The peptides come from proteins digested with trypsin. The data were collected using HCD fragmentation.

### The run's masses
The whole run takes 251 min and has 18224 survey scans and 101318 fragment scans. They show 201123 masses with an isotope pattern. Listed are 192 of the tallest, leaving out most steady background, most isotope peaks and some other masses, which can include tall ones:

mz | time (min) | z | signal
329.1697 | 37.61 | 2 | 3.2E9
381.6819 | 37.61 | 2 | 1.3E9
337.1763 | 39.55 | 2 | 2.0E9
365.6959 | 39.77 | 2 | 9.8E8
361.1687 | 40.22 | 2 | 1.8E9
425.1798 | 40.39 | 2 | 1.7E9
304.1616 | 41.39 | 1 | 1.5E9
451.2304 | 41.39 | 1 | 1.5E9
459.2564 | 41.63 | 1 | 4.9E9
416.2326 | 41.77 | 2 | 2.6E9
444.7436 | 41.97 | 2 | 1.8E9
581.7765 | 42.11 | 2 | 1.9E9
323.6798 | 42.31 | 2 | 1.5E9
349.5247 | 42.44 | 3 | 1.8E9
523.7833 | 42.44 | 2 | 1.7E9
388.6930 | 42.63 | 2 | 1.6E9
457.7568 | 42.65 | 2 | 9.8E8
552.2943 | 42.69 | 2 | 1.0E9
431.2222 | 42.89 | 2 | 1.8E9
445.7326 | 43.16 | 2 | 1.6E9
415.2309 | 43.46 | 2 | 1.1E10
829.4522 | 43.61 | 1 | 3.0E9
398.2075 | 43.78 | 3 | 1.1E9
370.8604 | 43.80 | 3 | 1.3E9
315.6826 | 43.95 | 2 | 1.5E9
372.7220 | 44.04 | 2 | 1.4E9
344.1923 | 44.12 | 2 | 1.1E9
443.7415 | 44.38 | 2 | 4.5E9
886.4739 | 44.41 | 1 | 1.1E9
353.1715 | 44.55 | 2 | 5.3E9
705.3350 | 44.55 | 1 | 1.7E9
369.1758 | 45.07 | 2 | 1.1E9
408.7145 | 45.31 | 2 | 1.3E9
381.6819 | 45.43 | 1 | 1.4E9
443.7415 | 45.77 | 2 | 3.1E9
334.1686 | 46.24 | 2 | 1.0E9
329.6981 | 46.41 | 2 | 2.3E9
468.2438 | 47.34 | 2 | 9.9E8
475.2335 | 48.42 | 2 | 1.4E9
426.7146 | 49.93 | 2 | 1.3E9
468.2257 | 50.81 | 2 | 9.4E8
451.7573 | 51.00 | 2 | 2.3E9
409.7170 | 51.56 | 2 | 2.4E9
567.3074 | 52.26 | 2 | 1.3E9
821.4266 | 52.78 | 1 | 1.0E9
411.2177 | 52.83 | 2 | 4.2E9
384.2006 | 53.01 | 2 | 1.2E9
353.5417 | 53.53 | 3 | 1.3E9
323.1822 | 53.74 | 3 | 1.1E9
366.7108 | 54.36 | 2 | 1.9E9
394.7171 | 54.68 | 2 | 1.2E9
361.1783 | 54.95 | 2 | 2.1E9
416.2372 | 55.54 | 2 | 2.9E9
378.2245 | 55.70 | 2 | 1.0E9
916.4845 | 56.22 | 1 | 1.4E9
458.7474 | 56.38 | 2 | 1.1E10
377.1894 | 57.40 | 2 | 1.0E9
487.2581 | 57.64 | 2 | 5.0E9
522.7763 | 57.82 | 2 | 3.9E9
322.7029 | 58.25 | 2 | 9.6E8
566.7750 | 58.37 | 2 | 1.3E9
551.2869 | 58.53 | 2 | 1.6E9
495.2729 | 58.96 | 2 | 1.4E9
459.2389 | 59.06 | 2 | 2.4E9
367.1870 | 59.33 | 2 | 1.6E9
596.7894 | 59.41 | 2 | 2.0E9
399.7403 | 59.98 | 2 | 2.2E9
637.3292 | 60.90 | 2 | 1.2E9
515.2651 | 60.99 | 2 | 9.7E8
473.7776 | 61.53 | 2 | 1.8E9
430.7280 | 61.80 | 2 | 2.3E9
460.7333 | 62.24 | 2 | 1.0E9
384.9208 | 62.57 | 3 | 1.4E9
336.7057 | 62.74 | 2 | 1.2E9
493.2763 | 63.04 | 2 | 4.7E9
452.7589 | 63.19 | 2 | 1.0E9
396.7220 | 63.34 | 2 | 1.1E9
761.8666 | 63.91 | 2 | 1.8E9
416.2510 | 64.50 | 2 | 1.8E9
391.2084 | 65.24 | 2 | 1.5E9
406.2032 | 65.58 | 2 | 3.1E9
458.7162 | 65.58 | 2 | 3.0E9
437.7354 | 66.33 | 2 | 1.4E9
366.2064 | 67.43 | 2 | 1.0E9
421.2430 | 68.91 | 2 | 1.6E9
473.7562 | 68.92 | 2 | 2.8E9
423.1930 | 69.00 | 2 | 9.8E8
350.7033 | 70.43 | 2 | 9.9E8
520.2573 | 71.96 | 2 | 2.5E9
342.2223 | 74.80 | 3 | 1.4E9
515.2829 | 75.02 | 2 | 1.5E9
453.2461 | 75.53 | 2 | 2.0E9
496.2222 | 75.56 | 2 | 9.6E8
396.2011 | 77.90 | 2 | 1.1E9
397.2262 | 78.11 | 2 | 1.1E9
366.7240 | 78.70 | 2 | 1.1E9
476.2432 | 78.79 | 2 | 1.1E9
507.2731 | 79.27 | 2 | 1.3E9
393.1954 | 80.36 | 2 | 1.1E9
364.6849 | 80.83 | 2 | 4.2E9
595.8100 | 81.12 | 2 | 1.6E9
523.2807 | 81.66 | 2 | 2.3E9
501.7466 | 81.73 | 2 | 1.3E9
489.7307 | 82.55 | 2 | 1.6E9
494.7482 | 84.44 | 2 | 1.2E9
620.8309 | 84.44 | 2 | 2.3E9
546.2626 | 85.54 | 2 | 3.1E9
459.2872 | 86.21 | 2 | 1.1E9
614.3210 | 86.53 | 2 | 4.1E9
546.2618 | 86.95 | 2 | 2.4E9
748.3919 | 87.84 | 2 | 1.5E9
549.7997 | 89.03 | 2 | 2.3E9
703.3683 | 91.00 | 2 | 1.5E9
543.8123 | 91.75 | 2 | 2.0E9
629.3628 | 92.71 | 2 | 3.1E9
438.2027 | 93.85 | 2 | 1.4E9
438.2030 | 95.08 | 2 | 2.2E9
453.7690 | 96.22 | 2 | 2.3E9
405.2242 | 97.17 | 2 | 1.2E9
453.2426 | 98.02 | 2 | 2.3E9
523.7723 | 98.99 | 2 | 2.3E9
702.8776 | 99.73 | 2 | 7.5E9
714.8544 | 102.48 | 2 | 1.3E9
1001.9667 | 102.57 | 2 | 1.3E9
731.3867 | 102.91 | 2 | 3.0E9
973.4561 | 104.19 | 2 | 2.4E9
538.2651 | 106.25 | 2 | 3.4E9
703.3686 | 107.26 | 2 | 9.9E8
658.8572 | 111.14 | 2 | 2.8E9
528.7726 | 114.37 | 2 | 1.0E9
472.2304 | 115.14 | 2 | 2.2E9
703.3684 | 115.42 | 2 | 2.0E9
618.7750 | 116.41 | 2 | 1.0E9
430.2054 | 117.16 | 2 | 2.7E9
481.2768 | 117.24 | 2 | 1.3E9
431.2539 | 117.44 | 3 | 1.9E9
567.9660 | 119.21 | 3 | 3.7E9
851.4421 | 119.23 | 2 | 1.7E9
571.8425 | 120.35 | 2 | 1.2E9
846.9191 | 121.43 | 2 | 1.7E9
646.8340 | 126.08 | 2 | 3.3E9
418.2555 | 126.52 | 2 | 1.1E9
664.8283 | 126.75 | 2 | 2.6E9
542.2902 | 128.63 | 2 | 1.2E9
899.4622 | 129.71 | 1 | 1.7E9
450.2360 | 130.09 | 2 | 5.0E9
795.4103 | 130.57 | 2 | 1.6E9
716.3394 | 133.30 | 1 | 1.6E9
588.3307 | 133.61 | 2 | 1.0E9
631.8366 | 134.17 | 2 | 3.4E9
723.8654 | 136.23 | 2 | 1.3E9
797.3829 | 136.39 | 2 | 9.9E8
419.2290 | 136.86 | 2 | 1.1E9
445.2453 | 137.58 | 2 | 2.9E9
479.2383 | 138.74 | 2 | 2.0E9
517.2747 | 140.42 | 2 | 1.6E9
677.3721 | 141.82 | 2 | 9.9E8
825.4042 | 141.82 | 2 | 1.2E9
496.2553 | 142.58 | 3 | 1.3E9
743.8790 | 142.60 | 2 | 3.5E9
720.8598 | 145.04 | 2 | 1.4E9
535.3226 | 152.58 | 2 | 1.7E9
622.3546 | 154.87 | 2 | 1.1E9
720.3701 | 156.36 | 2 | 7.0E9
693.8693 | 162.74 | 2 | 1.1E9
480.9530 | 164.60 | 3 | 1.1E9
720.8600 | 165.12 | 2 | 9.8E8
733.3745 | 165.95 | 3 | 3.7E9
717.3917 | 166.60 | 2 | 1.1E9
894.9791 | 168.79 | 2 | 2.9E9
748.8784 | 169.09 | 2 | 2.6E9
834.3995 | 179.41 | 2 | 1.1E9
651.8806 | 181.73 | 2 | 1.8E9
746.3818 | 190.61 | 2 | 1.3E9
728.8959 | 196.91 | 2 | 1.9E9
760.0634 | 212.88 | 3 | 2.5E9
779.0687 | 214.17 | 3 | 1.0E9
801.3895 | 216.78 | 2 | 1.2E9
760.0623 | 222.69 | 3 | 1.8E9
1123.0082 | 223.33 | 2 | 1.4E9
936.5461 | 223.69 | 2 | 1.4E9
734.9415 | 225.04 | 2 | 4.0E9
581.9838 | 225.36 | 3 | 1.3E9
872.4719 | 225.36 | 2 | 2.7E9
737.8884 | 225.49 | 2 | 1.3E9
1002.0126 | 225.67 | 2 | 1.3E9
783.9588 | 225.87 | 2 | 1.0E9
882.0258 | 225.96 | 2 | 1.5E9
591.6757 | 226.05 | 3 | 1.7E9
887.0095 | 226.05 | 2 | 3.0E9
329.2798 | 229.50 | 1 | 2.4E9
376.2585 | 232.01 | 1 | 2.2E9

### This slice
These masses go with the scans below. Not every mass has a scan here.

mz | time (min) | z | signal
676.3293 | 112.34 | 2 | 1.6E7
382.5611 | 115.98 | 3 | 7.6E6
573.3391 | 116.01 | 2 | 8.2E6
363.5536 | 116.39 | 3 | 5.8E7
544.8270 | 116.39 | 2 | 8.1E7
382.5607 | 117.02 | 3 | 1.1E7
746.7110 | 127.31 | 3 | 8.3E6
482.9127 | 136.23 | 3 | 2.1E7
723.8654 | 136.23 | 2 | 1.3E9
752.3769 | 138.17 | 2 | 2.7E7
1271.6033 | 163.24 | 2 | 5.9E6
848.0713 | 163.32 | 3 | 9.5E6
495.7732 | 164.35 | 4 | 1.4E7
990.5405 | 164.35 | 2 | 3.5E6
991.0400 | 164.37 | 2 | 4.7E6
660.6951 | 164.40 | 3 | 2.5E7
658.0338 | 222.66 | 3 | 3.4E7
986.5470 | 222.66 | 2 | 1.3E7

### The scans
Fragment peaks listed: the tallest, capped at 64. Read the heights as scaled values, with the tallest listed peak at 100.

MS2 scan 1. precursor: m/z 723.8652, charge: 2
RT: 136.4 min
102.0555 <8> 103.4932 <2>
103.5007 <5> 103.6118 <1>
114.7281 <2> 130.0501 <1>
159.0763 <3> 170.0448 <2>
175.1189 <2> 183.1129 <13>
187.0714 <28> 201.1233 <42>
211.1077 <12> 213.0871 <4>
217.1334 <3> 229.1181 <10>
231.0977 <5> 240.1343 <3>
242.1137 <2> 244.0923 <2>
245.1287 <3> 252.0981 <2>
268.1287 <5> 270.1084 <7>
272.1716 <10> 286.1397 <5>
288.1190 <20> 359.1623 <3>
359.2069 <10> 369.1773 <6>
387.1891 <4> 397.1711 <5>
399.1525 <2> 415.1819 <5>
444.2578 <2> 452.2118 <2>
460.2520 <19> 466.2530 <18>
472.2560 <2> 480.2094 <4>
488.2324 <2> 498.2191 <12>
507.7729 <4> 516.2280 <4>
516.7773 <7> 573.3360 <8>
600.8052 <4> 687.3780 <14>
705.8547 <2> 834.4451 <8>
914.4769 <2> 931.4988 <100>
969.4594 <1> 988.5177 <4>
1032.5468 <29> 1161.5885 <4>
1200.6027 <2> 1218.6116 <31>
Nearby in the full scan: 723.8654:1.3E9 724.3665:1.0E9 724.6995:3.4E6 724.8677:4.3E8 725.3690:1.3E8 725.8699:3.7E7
Putative peptide: EVGETPFNLTSPR 99%
Fragment assignments:
a1: 102.0555
internal GE-CO: 159.0763
y1: 175.1189
internal GE: 187.0714
a2: 201.1233
b2-H2O: 211.1077
internal ET-H2O: 213.0871
internal PF-CO: 217.1334
b2: 229.1181
internal ET: 231.0977
internal PF: 245.1287
b3-H2O: 268.1287
internal GET-H2O: 270.1084
y2: 272.1716
b3: 286.1397
internal GET: 288.1190
y3: 359.2069
a4: 387.1891
b4-H2O: 397.1711
b4: 415.1819
y4: 460.2520
y8++: 466.2530
internal PFNL: 472.2560
a5: 488.2324
b5-H2O: 498.2191
y9-H2O++: 507.7729
b5: 516.2280
y9++: 516.7773
y5: 573.3360
y11-H2O++: 600.8052
y6: 687.3780
y7: 834.4451
y8-NH3: 914.4769
y8: 931.4988
b9-H2O: 969.4594
y9: 1032.5468
y10: 1161.5885
y11-H2O: 1200.6027
y11: 1218.6116

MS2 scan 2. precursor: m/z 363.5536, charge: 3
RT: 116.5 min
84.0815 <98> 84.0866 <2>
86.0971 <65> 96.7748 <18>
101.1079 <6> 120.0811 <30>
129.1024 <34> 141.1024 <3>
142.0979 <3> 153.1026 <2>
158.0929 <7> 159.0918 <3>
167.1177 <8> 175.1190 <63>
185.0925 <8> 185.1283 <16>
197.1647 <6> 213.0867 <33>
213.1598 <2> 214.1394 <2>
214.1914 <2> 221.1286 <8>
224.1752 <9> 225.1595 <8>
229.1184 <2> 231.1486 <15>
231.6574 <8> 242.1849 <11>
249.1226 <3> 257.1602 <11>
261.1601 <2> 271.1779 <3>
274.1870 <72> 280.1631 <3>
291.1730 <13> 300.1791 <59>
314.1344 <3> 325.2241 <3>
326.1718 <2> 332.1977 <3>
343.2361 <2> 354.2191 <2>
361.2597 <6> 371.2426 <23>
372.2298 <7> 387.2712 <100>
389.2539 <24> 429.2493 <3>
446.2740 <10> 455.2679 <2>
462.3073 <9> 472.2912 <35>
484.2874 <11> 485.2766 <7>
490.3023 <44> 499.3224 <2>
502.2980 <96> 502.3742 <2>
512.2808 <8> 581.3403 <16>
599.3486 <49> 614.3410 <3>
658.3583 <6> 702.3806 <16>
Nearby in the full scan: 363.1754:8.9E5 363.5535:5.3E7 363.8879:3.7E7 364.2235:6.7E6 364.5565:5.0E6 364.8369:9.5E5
Putative peptide: KLFTPDLVR 99%
Fragment assignments:
immonium K-NH3: 84.0815
immonium L/I: 86.0971
a1: 101.1079
immonium F: 120.0811
y1-NH3: 158.0929
y1: 175.1190
internal PD-CO: 185.0925
internal PD: 213.0867
internal LV: 213.1598
a2: 214.1914
internal FT-CO: 221.1286
b2-H2O: 224.1752
b2-NH3: 225.1595
internal DL: 229.1184
b2: 242.1849
internal FT: 249.1226
y2-NH3: 257.1602
internal LF: 261.1601
y2: 274.1870
y5-H2O++: 291.1730
y5++: 300.1791
internal TPD: 314.1344
internal PDL: 326.1718
a3: 361.2597
b3-H2O: 371.2426
b3-NH3: 372.2298
y3: 387.2712
b3: 389.2539
a4: 462.3073
b4-H2O: 472.2912
y4-H2O: 484.2874
y4-NH3: 485.2766
b4: 490.3023
y4: 502.2980
y5-H2O: 581.3403
y5: 599.3486
b6: 702.3806

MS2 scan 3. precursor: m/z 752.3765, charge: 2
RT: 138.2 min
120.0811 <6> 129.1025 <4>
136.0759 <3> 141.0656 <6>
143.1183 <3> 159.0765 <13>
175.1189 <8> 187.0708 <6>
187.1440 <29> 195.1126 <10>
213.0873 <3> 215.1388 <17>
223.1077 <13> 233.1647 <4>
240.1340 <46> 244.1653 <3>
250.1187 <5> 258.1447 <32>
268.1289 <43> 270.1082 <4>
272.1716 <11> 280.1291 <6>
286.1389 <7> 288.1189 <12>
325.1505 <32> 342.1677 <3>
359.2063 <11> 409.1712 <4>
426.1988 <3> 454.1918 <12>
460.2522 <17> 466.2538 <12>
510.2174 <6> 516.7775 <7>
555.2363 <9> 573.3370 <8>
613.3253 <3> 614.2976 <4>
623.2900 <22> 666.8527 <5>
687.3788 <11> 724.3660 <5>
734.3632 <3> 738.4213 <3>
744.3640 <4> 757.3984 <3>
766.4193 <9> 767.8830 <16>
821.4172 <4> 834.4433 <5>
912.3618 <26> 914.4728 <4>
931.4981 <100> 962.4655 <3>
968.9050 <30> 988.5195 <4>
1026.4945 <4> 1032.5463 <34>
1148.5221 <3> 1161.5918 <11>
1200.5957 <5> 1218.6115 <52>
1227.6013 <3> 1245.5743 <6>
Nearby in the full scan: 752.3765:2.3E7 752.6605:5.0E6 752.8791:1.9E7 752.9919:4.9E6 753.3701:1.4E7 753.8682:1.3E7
Compared with scan 1, the neutral mass is about 57.02 Da heavier. The peaks in common include scan 1's y6, y7, y8, y8++, y9, y9++, y10 and y11. Moved by the same mass: that scan's b2 to 286.1389.
Putative peptide: E(cam)VGETPFNLTSPR 65%; (cam)-EVGETPFNLTSPR 15%; something unlisted 20%
Fragment assignments (first sequence):
immonium F: 120.0811
a1: 159.0765
y1: 175.1189
internal GE: 187.0708
internal LT-CO: 187.1440
internal LT: 215.1388
a2: 258.1447
b2-H2O: 268.1289
internal GET-H2O: 270.1082
y2: 272.1716
b2: 286.1389
internal GET: 288.1189
b3-H2O: 325.1505
y3: 359.2063
b4-H2O: 454.1918
y4: 460.2522
y8++: 466.2538
y9++: 516.7775
b5-H2O: 555.2363
y5: 573.3370
y6: 687.3788
y7: 834.4433
y8-NH3: 914.4728
y8: 931.4981
b9-H2O: 1026.4945
y9: 1032.5463
y10: 1161.5918
y11-H2O: 1200.5957
y11: 1218.6115

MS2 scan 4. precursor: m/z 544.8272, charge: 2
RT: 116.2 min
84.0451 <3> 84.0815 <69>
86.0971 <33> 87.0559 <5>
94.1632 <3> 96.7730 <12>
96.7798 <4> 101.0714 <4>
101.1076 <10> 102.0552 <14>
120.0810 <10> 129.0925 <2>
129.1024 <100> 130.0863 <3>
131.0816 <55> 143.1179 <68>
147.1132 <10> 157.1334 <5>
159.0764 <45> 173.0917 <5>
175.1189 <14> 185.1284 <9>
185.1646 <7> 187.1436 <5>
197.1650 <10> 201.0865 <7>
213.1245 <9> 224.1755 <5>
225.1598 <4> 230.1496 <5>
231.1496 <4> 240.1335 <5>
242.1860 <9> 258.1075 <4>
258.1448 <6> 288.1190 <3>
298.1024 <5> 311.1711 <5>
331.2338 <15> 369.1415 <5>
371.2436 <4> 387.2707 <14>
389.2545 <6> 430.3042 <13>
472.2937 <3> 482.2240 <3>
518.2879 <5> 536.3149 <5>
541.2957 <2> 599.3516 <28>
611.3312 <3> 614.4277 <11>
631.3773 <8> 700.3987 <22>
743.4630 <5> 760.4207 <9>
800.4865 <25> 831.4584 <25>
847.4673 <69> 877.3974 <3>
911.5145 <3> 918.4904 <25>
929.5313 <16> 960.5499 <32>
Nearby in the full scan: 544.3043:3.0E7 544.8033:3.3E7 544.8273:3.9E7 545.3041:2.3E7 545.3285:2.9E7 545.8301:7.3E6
The same neutral mass as scan 2, in a different charge state and at about the same time. The peaks in common include that scan's b2, b3, y1, y3 and y5.
Putative peptide: KLFTPDLVR 99%
Fragment assignments:
immonium K-NH3: 84.0815
immonium L/I: 86.0971
a1: 101.1076
immonium F: 120.0810
y1: 175.1189
b2-H2O: 224.1755
b2-NH3: 225.1598
b2: 242.1860
b3-H2O: 371.2436
y3: 387.2707
b3: 389.2545
b4-H2O: 472.2937
prec-NH3++: 536.3149
y5: 599.3516
y6: 700.3987
y7: 847.4673
y8: 960.5499

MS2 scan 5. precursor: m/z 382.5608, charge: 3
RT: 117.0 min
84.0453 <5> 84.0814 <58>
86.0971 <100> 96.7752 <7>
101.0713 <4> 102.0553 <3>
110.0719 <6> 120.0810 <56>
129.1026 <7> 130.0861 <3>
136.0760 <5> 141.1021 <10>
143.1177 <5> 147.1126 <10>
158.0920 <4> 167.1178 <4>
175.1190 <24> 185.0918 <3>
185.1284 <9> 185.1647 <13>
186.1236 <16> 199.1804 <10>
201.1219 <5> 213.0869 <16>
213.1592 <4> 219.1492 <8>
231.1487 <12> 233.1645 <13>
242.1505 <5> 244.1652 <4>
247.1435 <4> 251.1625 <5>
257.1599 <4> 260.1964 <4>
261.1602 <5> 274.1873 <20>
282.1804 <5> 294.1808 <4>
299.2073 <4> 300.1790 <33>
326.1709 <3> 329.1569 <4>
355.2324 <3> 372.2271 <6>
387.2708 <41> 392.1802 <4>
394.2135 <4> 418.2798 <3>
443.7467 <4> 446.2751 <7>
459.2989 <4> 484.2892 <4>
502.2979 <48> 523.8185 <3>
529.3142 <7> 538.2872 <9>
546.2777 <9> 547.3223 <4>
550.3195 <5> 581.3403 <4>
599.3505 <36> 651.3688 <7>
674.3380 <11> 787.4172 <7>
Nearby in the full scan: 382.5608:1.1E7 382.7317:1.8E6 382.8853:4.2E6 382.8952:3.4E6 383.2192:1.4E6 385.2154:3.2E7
Compared with scan 4, the neutral mass is about 57.02 Da heavier. Recurring here: scan 4's y1, y3 and y5. Shifted by that mass: that scan's b2 to 299.2073, b3 to 446.2751.
Putative peptide: (cam)-KLFTPDLVR 75%; K(cam)LFTPDLVR 15%
Fragment assignments (first sequence):
immonium K-NH3: 84.0814
immonium L/I: 86.0971
immonium F: 120.0810
b2-H2O++: 141.1021
y1-NH3: 158.0920
y1: 175.1190
internal PD-CO: 185.0918
internal LV-CO: 185.1647
b1: 186.1236
internal PD: 213.0869
internal LV: 213.1592
internal LF-CO: 233.1645
y2-NH3: 257.1599
internal LF: 261.1602
y2: 274.1873
b2-NH3: 282.1804
b2: 299.2073
y5++: 300.1790
internal PDL: 326.1709
y3: 387.2708
a3: 418.2798
b3: 446.2751
y4-H2O: 484.2892
y4: 502.2979
b4-H2O: 529.3142
b4: 547.3223
y5-H2O: 581.3403
y5: 599.3505

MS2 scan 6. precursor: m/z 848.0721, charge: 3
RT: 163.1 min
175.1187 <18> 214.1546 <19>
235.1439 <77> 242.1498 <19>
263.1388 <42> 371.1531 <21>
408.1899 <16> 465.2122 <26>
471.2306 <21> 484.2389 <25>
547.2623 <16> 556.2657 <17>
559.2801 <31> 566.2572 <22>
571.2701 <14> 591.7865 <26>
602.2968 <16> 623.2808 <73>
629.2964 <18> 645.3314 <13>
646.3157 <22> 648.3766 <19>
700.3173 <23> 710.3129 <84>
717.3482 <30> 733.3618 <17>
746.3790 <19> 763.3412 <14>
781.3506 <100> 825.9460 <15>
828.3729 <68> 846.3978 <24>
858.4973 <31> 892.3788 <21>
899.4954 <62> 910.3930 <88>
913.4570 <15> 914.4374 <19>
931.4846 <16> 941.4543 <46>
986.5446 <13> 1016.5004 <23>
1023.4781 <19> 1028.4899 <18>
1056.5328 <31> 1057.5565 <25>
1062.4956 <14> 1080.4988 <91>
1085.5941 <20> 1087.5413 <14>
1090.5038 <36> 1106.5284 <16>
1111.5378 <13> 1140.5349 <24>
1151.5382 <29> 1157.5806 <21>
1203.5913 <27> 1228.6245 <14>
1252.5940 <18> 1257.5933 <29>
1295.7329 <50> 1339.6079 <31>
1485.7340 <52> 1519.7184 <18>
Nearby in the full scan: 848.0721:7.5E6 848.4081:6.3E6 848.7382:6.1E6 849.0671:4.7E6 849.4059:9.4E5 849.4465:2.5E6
Putative peptide: VYPSADLSEQISTAGLEASGTGNM(ox)K 99%
Fragment assignments:
internal QI-CO: 214.1546
a2: 235.1439
internal QI: 242.1498
b2: 263.1388
internal PSAD: 371.1531
y3: 408.1899
y4: 465.2122
internal PSADL: 484.2389
y6-CH4SO: 559.2801
y5: 566.2572
internal PSADLS: 571.2701
y6: 623.2808
y7-CH4SO: 646.3157
y7: 710.3129
y8-CH4SO: 717.3482
y8-H2O: 763.3412
y8: 781.3506
y17-H2O++: 846.3978
y9-H2O: 892.3788
y9: 910.3930
y11-CH4SO: 1016.5004
y10: 1023.4781
y11-H2O: 1062.4956
y11: 1080.4988
y12-CH4SO: 1087.5413
b10: 1090.5038
y23++: 1140.5349
y12: 1151.5382
b11: 1203.5913
y13: 1252.5940
y14: 1339.6079
b15: 1519.7184

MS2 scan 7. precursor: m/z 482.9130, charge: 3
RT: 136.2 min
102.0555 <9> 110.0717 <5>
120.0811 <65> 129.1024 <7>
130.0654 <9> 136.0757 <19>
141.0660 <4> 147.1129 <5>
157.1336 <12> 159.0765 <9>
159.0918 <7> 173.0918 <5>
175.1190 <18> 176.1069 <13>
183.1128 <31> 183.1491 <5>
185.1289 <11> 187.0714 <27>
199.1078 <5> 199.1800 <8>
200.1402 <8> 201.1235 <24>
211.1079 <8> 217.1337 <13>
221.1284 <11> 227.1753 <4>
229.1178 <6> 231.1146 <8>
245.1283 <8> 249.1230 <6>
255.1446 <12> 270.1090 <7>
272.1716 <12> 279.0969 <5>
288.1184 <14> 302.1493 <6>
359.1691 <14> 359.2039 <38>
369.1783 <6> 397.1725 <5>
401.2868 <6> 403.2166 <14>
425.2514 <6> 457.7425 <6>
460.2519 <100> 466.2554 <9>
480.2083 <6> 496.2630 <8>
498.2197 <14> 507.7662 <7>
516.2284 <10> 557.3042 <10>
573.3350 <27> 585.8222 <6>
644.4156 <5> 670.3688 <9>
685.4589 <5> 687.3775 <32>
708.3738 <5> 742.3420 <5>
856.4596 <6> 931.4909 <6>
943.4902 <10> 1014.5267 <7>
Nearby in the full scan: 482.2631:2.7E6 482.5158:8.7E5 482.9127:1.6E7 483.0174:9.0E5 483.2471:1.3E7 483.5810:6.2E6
The same neutral mass as scan 1, in a different charge state and at about the same time. Recurring here: scan 1's y1, y2, y3, y4, y5, y6, y8 and y8++.
Putative peptide: EVGETPFNLTSPR 98%
Fragment assignments:
a1: 102.0555
immonium F: 120.0811
internal GE-CO: 159.0765
y1: 175.1190
internal GE: 187.0714
internal TP: 199.1078
a2: 201.1235
b2-H2O: 211.1079
internal PF-CO: 217.1337
b2: 229.1178
internal PF: 245.1283
y2-NH3: 255.1446
internal GET-H2O: 270.1090
y2: 272.1716
internal GET: 288.1184
internal PFN: 359.1691
y3: 359.2039
b4-H2O: 397.1725
y8-NH3++: 457.7425
y4: 460.2519
y8++: 466.2554
b5-H2O: 498.2197
y9-H2O++: 507.7662
b5: 516.2284
y5: 573.3350
y6: 687.3775
b7-H2O: 742.3420
y8: 931.4909
y9-H2O: 1014.5267

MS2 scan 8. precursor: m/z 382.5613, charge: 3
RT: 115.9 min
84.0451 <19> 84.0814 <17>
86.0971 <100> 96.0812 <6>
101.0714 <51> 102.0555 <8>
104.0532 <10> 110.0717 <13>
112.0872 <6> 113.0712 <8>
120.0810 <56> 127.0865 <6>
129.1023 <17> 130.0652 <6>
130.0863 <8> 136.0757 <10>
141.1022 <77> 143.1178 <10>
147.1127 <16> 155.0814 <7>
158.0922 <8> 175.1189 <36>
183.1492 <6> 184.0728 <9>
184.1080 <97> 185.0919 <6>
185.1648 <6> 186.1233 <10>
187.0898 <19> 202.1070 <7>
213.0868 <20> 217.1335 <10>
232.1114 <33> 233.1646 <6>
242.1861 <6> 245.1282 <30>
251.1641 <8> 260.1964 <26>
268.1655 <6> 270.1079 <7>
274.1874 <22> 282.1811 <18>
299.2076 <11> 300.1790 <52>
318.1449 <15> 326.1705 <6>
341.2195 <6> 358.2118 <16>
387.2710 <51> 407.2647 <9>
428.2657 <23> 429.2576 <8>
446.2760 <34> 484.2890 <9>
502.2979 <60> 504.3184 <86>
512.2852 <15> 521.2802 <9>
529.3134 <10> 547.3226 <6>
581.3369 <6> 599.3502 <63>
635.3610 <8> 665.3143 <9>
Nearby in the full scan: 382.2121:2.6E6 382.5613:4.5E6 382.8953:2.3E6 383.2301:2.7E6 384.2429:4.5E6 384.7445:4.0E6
Relative to scan 4, this peptide measures about 57.02 Da heavier. Shared peaks include scan 4's y1, y3 and y5. Moved by the same mass: scan 4's b2 to 299.2076, b3 to 446.2760.
Putative peptide: (cam)-KLFTPDLVR 80%; K(cam)LFTPDLVR 5%; something unlisted 15%
Fragment assignments (first sequence):
immonium K-NH3: 84.0814
immonium L/I: 86.0971
immonium R-NH3: 112.0872
immonium F: 120.0810
b2-H2O++: 141.1022
y1-NH3: 158.0922
y1: 175.1189
internal PD-CO: 185.0919
b1: 186.1233
internal PD: 213.0868
y2: 274.1874
b2-NH3: 282.1811
b2: 299.2076
y5++: 300.1790
internal PDL: 326.1705
y3: 387.2710
b3-H2O: 428.2657
b3: 446.2760
y4-H2O: 484.2890
y4: 502.2979
b4-H2O: 529.3134
b4: 547.3226
y5-H2O: 581.3369
y5: 599.3502

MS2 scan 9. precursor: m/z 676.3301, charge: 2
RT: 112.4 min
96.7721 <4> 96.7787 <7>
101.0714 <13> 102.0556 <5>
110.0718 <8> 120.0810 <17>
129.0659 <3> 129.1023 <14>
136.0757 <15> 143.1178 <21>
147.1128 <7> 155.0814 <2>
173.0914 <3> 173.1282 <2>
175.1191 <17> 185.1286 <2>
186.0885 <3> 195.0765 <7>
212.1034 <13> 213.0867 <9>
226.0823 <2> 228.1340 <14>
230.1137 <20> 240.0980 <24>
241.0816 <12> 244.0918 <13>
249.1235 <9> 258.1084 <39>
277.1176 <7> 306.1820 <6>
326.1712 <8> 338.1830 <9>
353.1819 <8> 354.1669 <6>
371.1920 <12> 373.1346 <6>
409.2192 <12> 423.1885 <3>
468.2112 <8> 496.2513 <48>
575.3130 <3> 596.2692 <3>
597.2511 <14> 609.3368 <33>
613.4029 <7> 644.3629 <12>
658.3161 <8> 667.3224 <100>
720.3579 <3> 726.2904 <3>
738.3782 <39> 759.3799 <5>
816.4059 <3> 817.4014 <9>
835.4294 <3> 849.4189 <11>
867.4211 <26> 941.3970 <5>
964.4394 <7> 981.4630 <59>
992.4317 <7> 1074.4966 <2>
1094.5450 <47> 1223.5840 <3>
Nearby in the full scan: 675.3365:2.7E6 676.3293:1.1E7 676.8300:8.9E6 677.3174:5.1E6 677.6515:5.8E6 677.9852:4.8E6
Putative peptide: QEINEEISAYR 99%
Fragment assignments:
a1: 101.0714
immonium E: 102.0556
immonium Y: 136.0757
y1: 175.1191
internal NE-H2O: 226.0823
internal IN: 228.1340
a2: 230.1137
b2-H2O: 240.0980
b2-NH3: 241.0816
internal NE: 244.0918
b2: 258.1084
y2: 338.1830
b3-H2O: 353.1819
b3-NH3: 354.1669
b3: 371.1920
internal NEE: 373.1346
y3: 409.2192
b4-NH3: 468.2112
y4: 496.2513
b5-H2O: 596.2692
b5-NH3: 597.2511
y5: 609.3368
prec-H2O++: 667.3224
b6-NH3: 726.2904
y6: 738.3782
y7: 867.4211
y8-NH3: 964.4394
y8: 981.4630
y9: 1094.5450
y10: 1223.5840

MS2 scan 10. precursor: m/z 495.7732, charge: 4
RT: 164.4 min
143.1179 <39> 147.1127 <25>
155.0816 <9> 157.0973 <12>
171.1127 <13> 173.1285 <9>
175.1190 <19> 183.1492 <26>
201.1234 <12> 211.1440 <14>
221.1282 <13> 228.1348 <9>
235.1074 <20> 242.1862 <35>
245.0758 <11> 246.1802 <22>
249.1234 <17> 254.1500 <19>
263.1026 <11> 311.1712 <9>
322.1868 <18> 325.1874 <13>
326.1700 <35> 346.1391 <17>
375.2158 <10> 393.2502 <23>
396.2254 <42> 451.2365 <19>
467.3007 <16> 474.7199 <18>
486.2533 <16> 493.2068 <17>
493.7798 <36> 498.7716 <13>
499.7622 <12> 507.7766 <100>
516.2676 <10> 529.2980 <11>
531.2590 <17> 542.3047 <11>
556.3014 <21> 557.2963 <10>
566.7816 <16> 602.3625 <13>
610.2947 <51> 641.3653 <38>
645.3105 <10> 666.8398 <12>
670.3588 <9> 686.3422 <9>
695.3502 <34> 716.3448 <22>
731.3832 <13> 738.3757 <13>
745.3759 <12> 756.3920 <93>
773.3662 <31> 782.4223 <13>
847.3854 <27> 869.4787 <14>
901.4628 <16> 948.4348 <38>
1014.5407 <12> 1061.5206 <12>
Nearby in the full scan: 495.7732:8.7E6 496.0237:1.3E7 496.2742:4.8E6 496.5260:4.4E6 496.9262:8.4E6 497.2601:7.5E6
Putative peptide: LKTDGKEELPLDFTFVK 99%
Fragment assignments:
y1: 147.1127
b2: 242.1862
y2: 246.1802
internal PLD: 326.1700
y3: 393.2502
b8++: 451.2365
b9-H2O++: 498.7716
b9++: 507.7766
b10++: 556.3014
y5: 641.3653
b12++: 670.3588
y6-H2O: 738.3757
y6: 756.3920
y7: 869.4787
b8: 901.4628
b9: 1014.5407

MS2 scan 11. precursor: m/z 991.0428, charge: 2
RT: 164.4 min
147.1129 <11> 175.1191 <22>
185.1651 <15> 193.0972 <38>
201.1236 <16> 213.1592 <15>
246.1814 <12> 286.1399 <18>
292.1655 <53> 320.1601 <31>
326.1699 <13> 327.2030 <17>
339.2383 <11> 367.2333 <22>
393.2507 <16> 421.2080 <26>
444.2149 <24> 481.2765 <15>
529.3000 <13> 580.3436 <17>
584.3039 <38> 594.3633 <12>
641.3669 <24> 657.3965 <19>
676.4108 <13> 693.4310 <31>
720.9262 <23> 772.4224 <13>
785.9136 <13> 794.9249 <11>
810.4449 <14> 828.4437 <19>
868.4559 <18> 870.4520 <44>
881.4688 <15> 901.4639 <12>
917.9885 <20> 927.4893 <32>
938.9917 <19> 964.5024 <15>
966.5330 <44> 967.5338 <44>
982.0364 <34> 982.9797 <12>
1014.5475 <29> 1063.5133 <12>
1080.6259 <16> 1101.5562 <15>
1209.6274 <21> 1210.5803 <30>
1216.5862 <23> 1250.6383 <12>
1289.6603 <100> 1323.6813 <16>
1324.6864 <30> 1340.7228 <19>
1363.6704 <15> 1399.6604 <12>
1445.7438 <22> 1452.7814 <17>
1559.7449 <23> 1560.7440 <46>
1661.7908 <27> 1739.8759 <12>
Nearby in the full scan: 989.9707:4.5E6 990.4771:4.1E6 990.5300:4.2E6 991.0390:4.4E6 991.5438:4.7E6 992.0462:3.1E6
Putative peptide: LKTDGKEELPLDFTFVK as its M+1 isotope 85%; something unlisted 15%
Fragment assignments:
y1: 147.1129
y2: 246.1814
y3: 393.2507
y5: 641.3669
b7: 772.4224
b8: 901.4639
y8: 966.5330
y8 isotope: 967.5338
b9: 1014.5475

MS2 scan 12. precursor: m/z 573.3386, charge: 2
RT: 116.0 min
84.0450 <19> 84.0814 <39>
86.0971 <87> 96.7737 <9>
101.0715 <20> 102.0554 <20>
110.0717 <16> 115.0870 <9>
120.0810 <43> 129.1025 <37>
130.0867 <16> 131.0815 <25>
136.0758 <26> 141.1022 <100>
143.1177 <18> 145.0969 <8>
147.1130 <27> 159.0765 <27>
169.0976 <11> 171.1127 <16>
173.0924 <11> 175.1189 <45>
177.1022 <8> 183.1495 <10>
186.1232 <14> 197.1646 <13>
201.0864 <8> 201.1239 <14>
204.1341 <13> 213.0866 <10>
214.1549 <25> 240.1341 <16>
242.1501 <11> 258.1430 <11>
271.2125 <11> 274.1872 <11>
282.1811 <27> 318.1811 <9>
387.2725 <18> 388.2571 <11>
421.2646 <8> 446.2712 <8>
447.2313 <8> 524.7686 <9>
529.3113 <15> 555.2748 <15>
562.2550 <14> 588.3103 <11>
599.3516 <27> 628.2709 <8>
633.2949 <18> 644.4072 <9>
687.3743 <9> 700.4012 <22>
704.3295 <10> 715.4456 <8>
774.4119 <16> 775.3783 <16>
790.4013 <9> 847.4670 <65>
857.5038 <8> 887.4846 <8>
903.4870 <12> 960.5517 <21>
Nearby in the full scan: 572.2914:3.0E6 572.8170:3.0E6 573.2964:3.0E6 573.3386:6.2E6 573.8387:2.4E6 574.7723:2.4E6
Compared with scan 4, the neutral mass is about 57.02 Da heavier. Recurring here: that scan's y1, y3, y5, y6, y7 and y8. Moved by the same mass: scan 4's b3 to 446.2712.
Putative peptide: (cam)-KLFTPDLVR 70%; K(cam)LFTPDLVR 15%
Fragment assignments (first sequence):
immonium K-NH3: 84.0814
immonium L/I: 86.0971
immonium F: 120.0810
y1: 175.1189
b1: 186.1232
a2: 271.2125
y2: 274.1872
b2-NH3: 282.1811
y3: 387.2725
b3: 446.2712
b4-H2O: 529.3113
y5: 599.3516
y6: 700.4012
y7: 847.4670
y8: 960.5517

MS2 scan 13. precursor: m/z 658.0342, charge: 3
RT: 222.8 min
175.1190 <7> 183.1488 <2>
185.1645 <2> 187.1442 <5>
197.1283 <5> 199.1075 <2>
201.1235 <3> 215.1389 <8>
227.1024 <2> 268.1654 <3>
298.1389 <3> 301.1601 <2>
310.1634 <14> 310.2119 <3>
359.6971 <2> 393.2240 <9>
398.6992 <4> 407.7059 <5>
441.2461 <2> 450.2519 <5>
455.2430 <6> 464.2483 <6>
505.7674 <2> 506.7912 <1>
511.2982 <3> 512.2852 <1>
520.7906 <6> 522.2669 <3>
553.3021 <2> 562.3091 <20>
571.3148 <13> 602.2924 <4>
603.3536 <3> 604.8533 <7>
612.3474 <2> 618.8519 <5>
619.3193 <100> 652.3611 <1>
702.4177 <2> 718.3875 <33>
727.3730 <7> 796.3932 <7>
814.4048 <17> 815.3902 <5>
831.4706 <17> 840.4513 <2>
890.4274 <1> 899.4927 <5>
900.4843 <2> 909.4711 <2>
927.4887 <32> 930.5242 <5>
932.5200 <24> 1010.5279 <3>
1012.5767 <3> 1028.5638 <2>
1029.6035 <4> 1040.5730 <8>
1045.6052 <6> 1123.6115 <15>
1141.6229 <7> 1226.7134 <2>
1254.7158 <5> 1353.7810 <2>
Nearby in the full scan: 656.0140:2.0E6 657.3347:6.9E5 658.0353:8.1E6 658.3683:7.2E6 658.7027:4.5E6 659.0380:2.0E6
Putative peptide: SGRPITDSLLTLVPEAFR 99%
Fragment assignments:
y1: 175.1190
internal IT-CO: 187.1442
internal VP: 197.1283
internal PE-CO: 199.1075
internal SL: 201.1235
internal IT: 215.1389
internal PE: 227.1024
internal PEA: 298.1389
b3: 301.1601
y5++: 310.1634
internal LVP: 310.2119
y6++: 359.6971
y3: 393.2240
b8-H2O++: 398.6992
b8++: 407.7059
b9-H2O++: 455.2430
b9++: 464.2483
b5: 511.2982
b10++: 520.7906
y4: 522.2669
b11-H2O++: 562.3091
b11++: 571.3148
y5-NH3: 602.2924
b6: 612.3474
b12-H2O++: 618.8519
y5: 619.3193
prec-NH3+++: 652.3611
y6: 718.3875
b7: 727.3730
b8-H2O: 796.3932
b8: 814.4048
y7: 831.4706
b17++: 899.4927
b9-H2O: 909.4711
b9: 927.4887
y8: 932.5200
a10: 1012.5767
b10: 1040.5730
y9: 1045.6052
b11-H2O: 1123.6115
b11: 1141.6229
a12: 1226.7134
b12: 1254.7158
b13: 1353.7810

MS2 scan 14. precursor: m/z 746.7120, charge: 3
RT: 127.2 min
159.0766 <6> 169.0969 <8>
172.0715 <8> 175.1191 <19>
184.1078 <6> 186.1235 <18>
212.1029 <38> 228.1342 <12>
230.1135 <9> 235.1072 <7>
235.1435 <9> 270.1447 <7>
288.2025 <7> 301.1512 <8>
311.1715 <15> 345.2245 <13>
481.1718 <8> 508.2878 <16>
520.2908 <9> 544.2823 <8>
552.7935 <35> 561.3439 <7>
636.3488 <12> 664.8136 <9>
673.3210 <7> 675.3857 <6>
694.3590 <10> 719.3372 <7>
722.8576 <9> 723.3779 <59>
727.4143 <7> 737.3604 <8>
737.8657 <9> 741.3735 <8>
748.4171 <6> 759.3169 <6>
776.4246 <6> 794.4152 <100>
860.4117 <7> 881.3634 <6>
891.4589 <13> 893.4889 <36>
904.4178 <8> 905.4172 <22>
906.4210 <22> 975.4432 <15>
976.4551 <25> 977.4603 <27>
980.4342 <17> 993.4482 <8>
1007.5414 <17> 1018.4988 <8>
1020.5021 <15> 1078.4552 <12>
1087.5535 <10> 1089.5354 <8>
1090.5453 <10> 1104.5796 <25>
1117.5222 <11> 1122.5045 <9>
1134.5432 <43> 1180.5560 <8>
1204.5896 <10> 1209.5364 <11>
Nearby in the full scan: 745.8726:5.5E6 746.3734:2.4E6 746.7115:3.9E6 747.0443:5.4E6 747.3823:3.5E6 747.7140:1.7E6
Putative peptide: (cam)-VYKLNTDENPNVASQYGIR 50%; VYK(cam)LNTDENPNVASQYGIR 25%; something unlisted 25%
Fragment assignments (first sequence):
internal AS: 159.0766
y1: 175.1191
internal NP-CO: 184.1078
internal NP: 212.1029
internal LN: 228.1342
y2: 288.2025
internal PNV: 311.1715
y3: 345.2245
y4: 508.2878
y10-NH3++: 544.2823
y10++: 552.7935
b4: 561.3439
y5: 636.3488
b11-NH3++: 664.8136
b11++: 673.3210
b5: 675.3857
b12++: 722.8576
y6: 723.3779
b6: 776.4246
y7: 794.4152
b7: 891.4589
y8: 893.4889
b8: 1020.5021
y10-NH3: 1087.5535
y10: 1104.5796
b9-NH3: 1117.5222
b9: 1134.5432

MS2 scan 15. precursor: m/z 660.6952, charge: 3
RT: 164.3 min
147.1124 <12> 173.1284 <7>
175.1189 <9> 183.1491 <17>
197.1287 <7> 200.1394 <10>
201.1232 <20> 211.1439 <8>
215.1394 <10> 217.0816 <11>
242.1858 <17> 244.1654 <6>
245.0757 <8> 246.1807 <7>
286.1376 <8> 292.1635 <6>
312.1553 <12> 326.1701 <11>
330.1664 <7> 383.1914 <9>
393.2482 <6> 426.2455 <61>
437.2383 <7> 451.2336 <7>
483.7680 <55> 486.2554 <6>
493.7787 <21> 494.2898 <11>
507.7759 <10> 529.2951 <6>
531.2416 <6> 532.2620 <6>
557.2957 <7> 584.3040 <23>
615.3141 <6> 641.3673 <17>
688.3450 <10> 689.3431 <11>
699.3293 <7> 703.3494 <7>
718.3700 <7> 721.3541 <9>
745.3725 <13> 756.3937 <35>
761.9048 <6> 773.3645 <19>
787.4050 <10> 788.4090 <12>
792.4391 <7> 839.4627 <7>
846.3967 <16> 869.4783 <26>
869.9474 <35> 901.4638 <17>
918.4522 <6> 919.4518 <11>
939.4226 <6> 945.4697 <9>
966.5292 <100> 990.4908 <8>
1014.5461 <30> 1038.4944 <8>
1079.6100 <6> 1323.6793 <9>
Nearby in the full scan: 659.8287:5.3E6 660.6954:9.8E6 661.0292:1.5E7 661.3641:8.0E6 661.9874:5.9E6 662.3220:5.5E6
Same neutral mass as scan 10, at another charge and at about the same time. The peaks in common include that scan's b9, b9++, y1, y2, y3, y5, y6 and y7.
Putative peptide: LKTDGKEELPLDFTFVK 99%
Fragment assignments:
y1: 147.1124
internal LP-CO: 183.1491
y3++: 197.1287
internal LP: 211.1439
internal TD: 217.0816
b2: 242.1858
y2: 246.1807
internal PLD: 326.1701
y3: 393.2482
b8++: 451.2336
y8++: 483.7680
b9++: 507.7759
y5: 641.3673
internal PLDFTF: 721.3541
y6: 756.3937
y13++: 761.9048
y7: 869.4783
y15++: 869.9474
b8: 901.4638
y8: 966.5292
b9: 1014.5461
y9: 1079.6100

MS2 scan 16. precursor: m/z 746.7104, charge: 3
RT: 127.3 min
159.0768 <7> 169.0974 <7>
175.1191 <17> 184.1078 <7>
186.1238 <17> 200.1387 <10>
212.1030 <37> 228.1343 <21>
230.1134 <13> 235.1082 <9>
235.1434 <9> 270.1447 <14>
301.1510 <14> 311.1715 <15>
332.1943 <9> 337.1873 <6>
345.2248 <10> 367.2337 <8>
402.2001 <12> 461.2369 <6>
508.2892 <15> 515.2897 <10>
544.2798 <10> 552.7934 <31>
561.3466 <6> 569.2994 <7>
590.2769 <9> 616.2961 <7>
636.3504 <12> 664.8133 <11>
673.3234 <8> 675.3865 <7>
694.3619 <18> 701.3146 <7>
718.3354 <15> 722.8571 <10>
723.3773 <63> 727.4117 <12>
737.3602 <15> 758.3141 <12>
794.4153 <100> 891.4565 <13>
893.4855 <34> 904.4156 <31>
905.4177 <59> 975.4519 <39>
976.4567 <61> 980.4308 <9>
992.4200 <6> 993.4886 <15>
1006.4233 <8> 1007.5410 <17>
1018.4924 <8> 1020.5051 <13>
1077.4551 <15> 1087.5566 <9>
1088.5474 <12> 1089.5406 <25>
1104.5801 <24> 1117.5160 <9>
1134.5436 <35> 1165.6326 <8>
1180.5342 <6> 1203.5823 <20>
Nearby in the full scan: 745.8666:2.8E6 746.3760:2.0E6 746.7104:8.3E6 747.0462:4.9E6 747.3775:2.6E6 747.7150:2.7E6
Putative peptide: VYK(cam)LNTDENPNVASQYGIR 40%; (cam)-VYKLNTDENPNVASQYGIR 30%; something unlisted 30%
Fragment assignments (first sequence):
internal AS: 159.0768
y1: 175.1191
internal NP-CO: 184.1078
internal LN-CO: 200.1387
internal NP: 212.1030
internal LN: 228.1343
a2: 235.1434
internal PNV: 311.1715
y3: 345.2248
y4: 508.2892
y10-NH3++: 544.2798
y10++: 552.7934
b10++: 616.2961
y5: 636.3504
b11-NH3++: 664.8133
b11++: 673.3234
b5: 675.3865
b12++: 722.8571
y6: 723.3773
y7: 794.4153
b7: 891.4565
y8: 893.4855
b8: 1020.5051
y10-NH3: 1087.5566
y10: 1104.5801
b9-NH3: 1117.5160
b9: 1134.5436

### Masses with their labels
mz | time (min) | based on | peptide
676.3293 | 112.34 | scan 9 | QEINEEISAYR
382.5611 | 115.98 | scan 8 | (cam)-KLFTPDLVR (site uncertain)
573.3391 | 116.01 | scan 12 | (cam)-KLFTPDLVR (site uncertain)
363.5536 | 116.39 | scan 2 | KLFTPDLVR
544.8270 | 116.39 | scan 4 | KLFTPDLVR
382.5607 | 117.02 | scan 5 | (cam)-KLFTPDLVR (site uncertain)
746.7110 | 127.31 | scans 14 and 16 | (cam)-VYKLNTDENPNVASQYGIR (only a guess)
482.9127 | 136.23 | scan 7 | EVGETPFNLTSPR
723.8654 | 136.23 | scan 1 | EVGETPFNLTSPR
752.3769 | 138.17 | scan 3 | E(cam)VGETPFNLTSPR (site uncertain)
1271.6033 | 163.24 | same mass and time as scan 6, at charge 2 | VYPSADLSEQISTAGLEASGTGNM(ox)K
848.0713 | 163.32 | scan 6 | VYPSADLSEQISTAGLEASGTGNM(ox)K
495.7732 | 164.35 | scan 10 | LKTDGKEELPLDFTFVK
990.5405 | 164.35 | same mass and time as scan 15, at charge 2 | LKTDGKEELPLDFTFVK
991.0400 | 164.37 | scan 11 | LKTDGKEELPLDFTFVK as its M+1 isotope
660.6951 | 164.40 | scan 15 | LKTDGKEELPLDFTFVK
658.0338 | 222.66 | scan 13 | SGRPITDSLLTLVPEAFR
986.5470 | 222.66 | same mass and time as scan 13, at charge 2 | SGRPITDSLLTLVPEAFR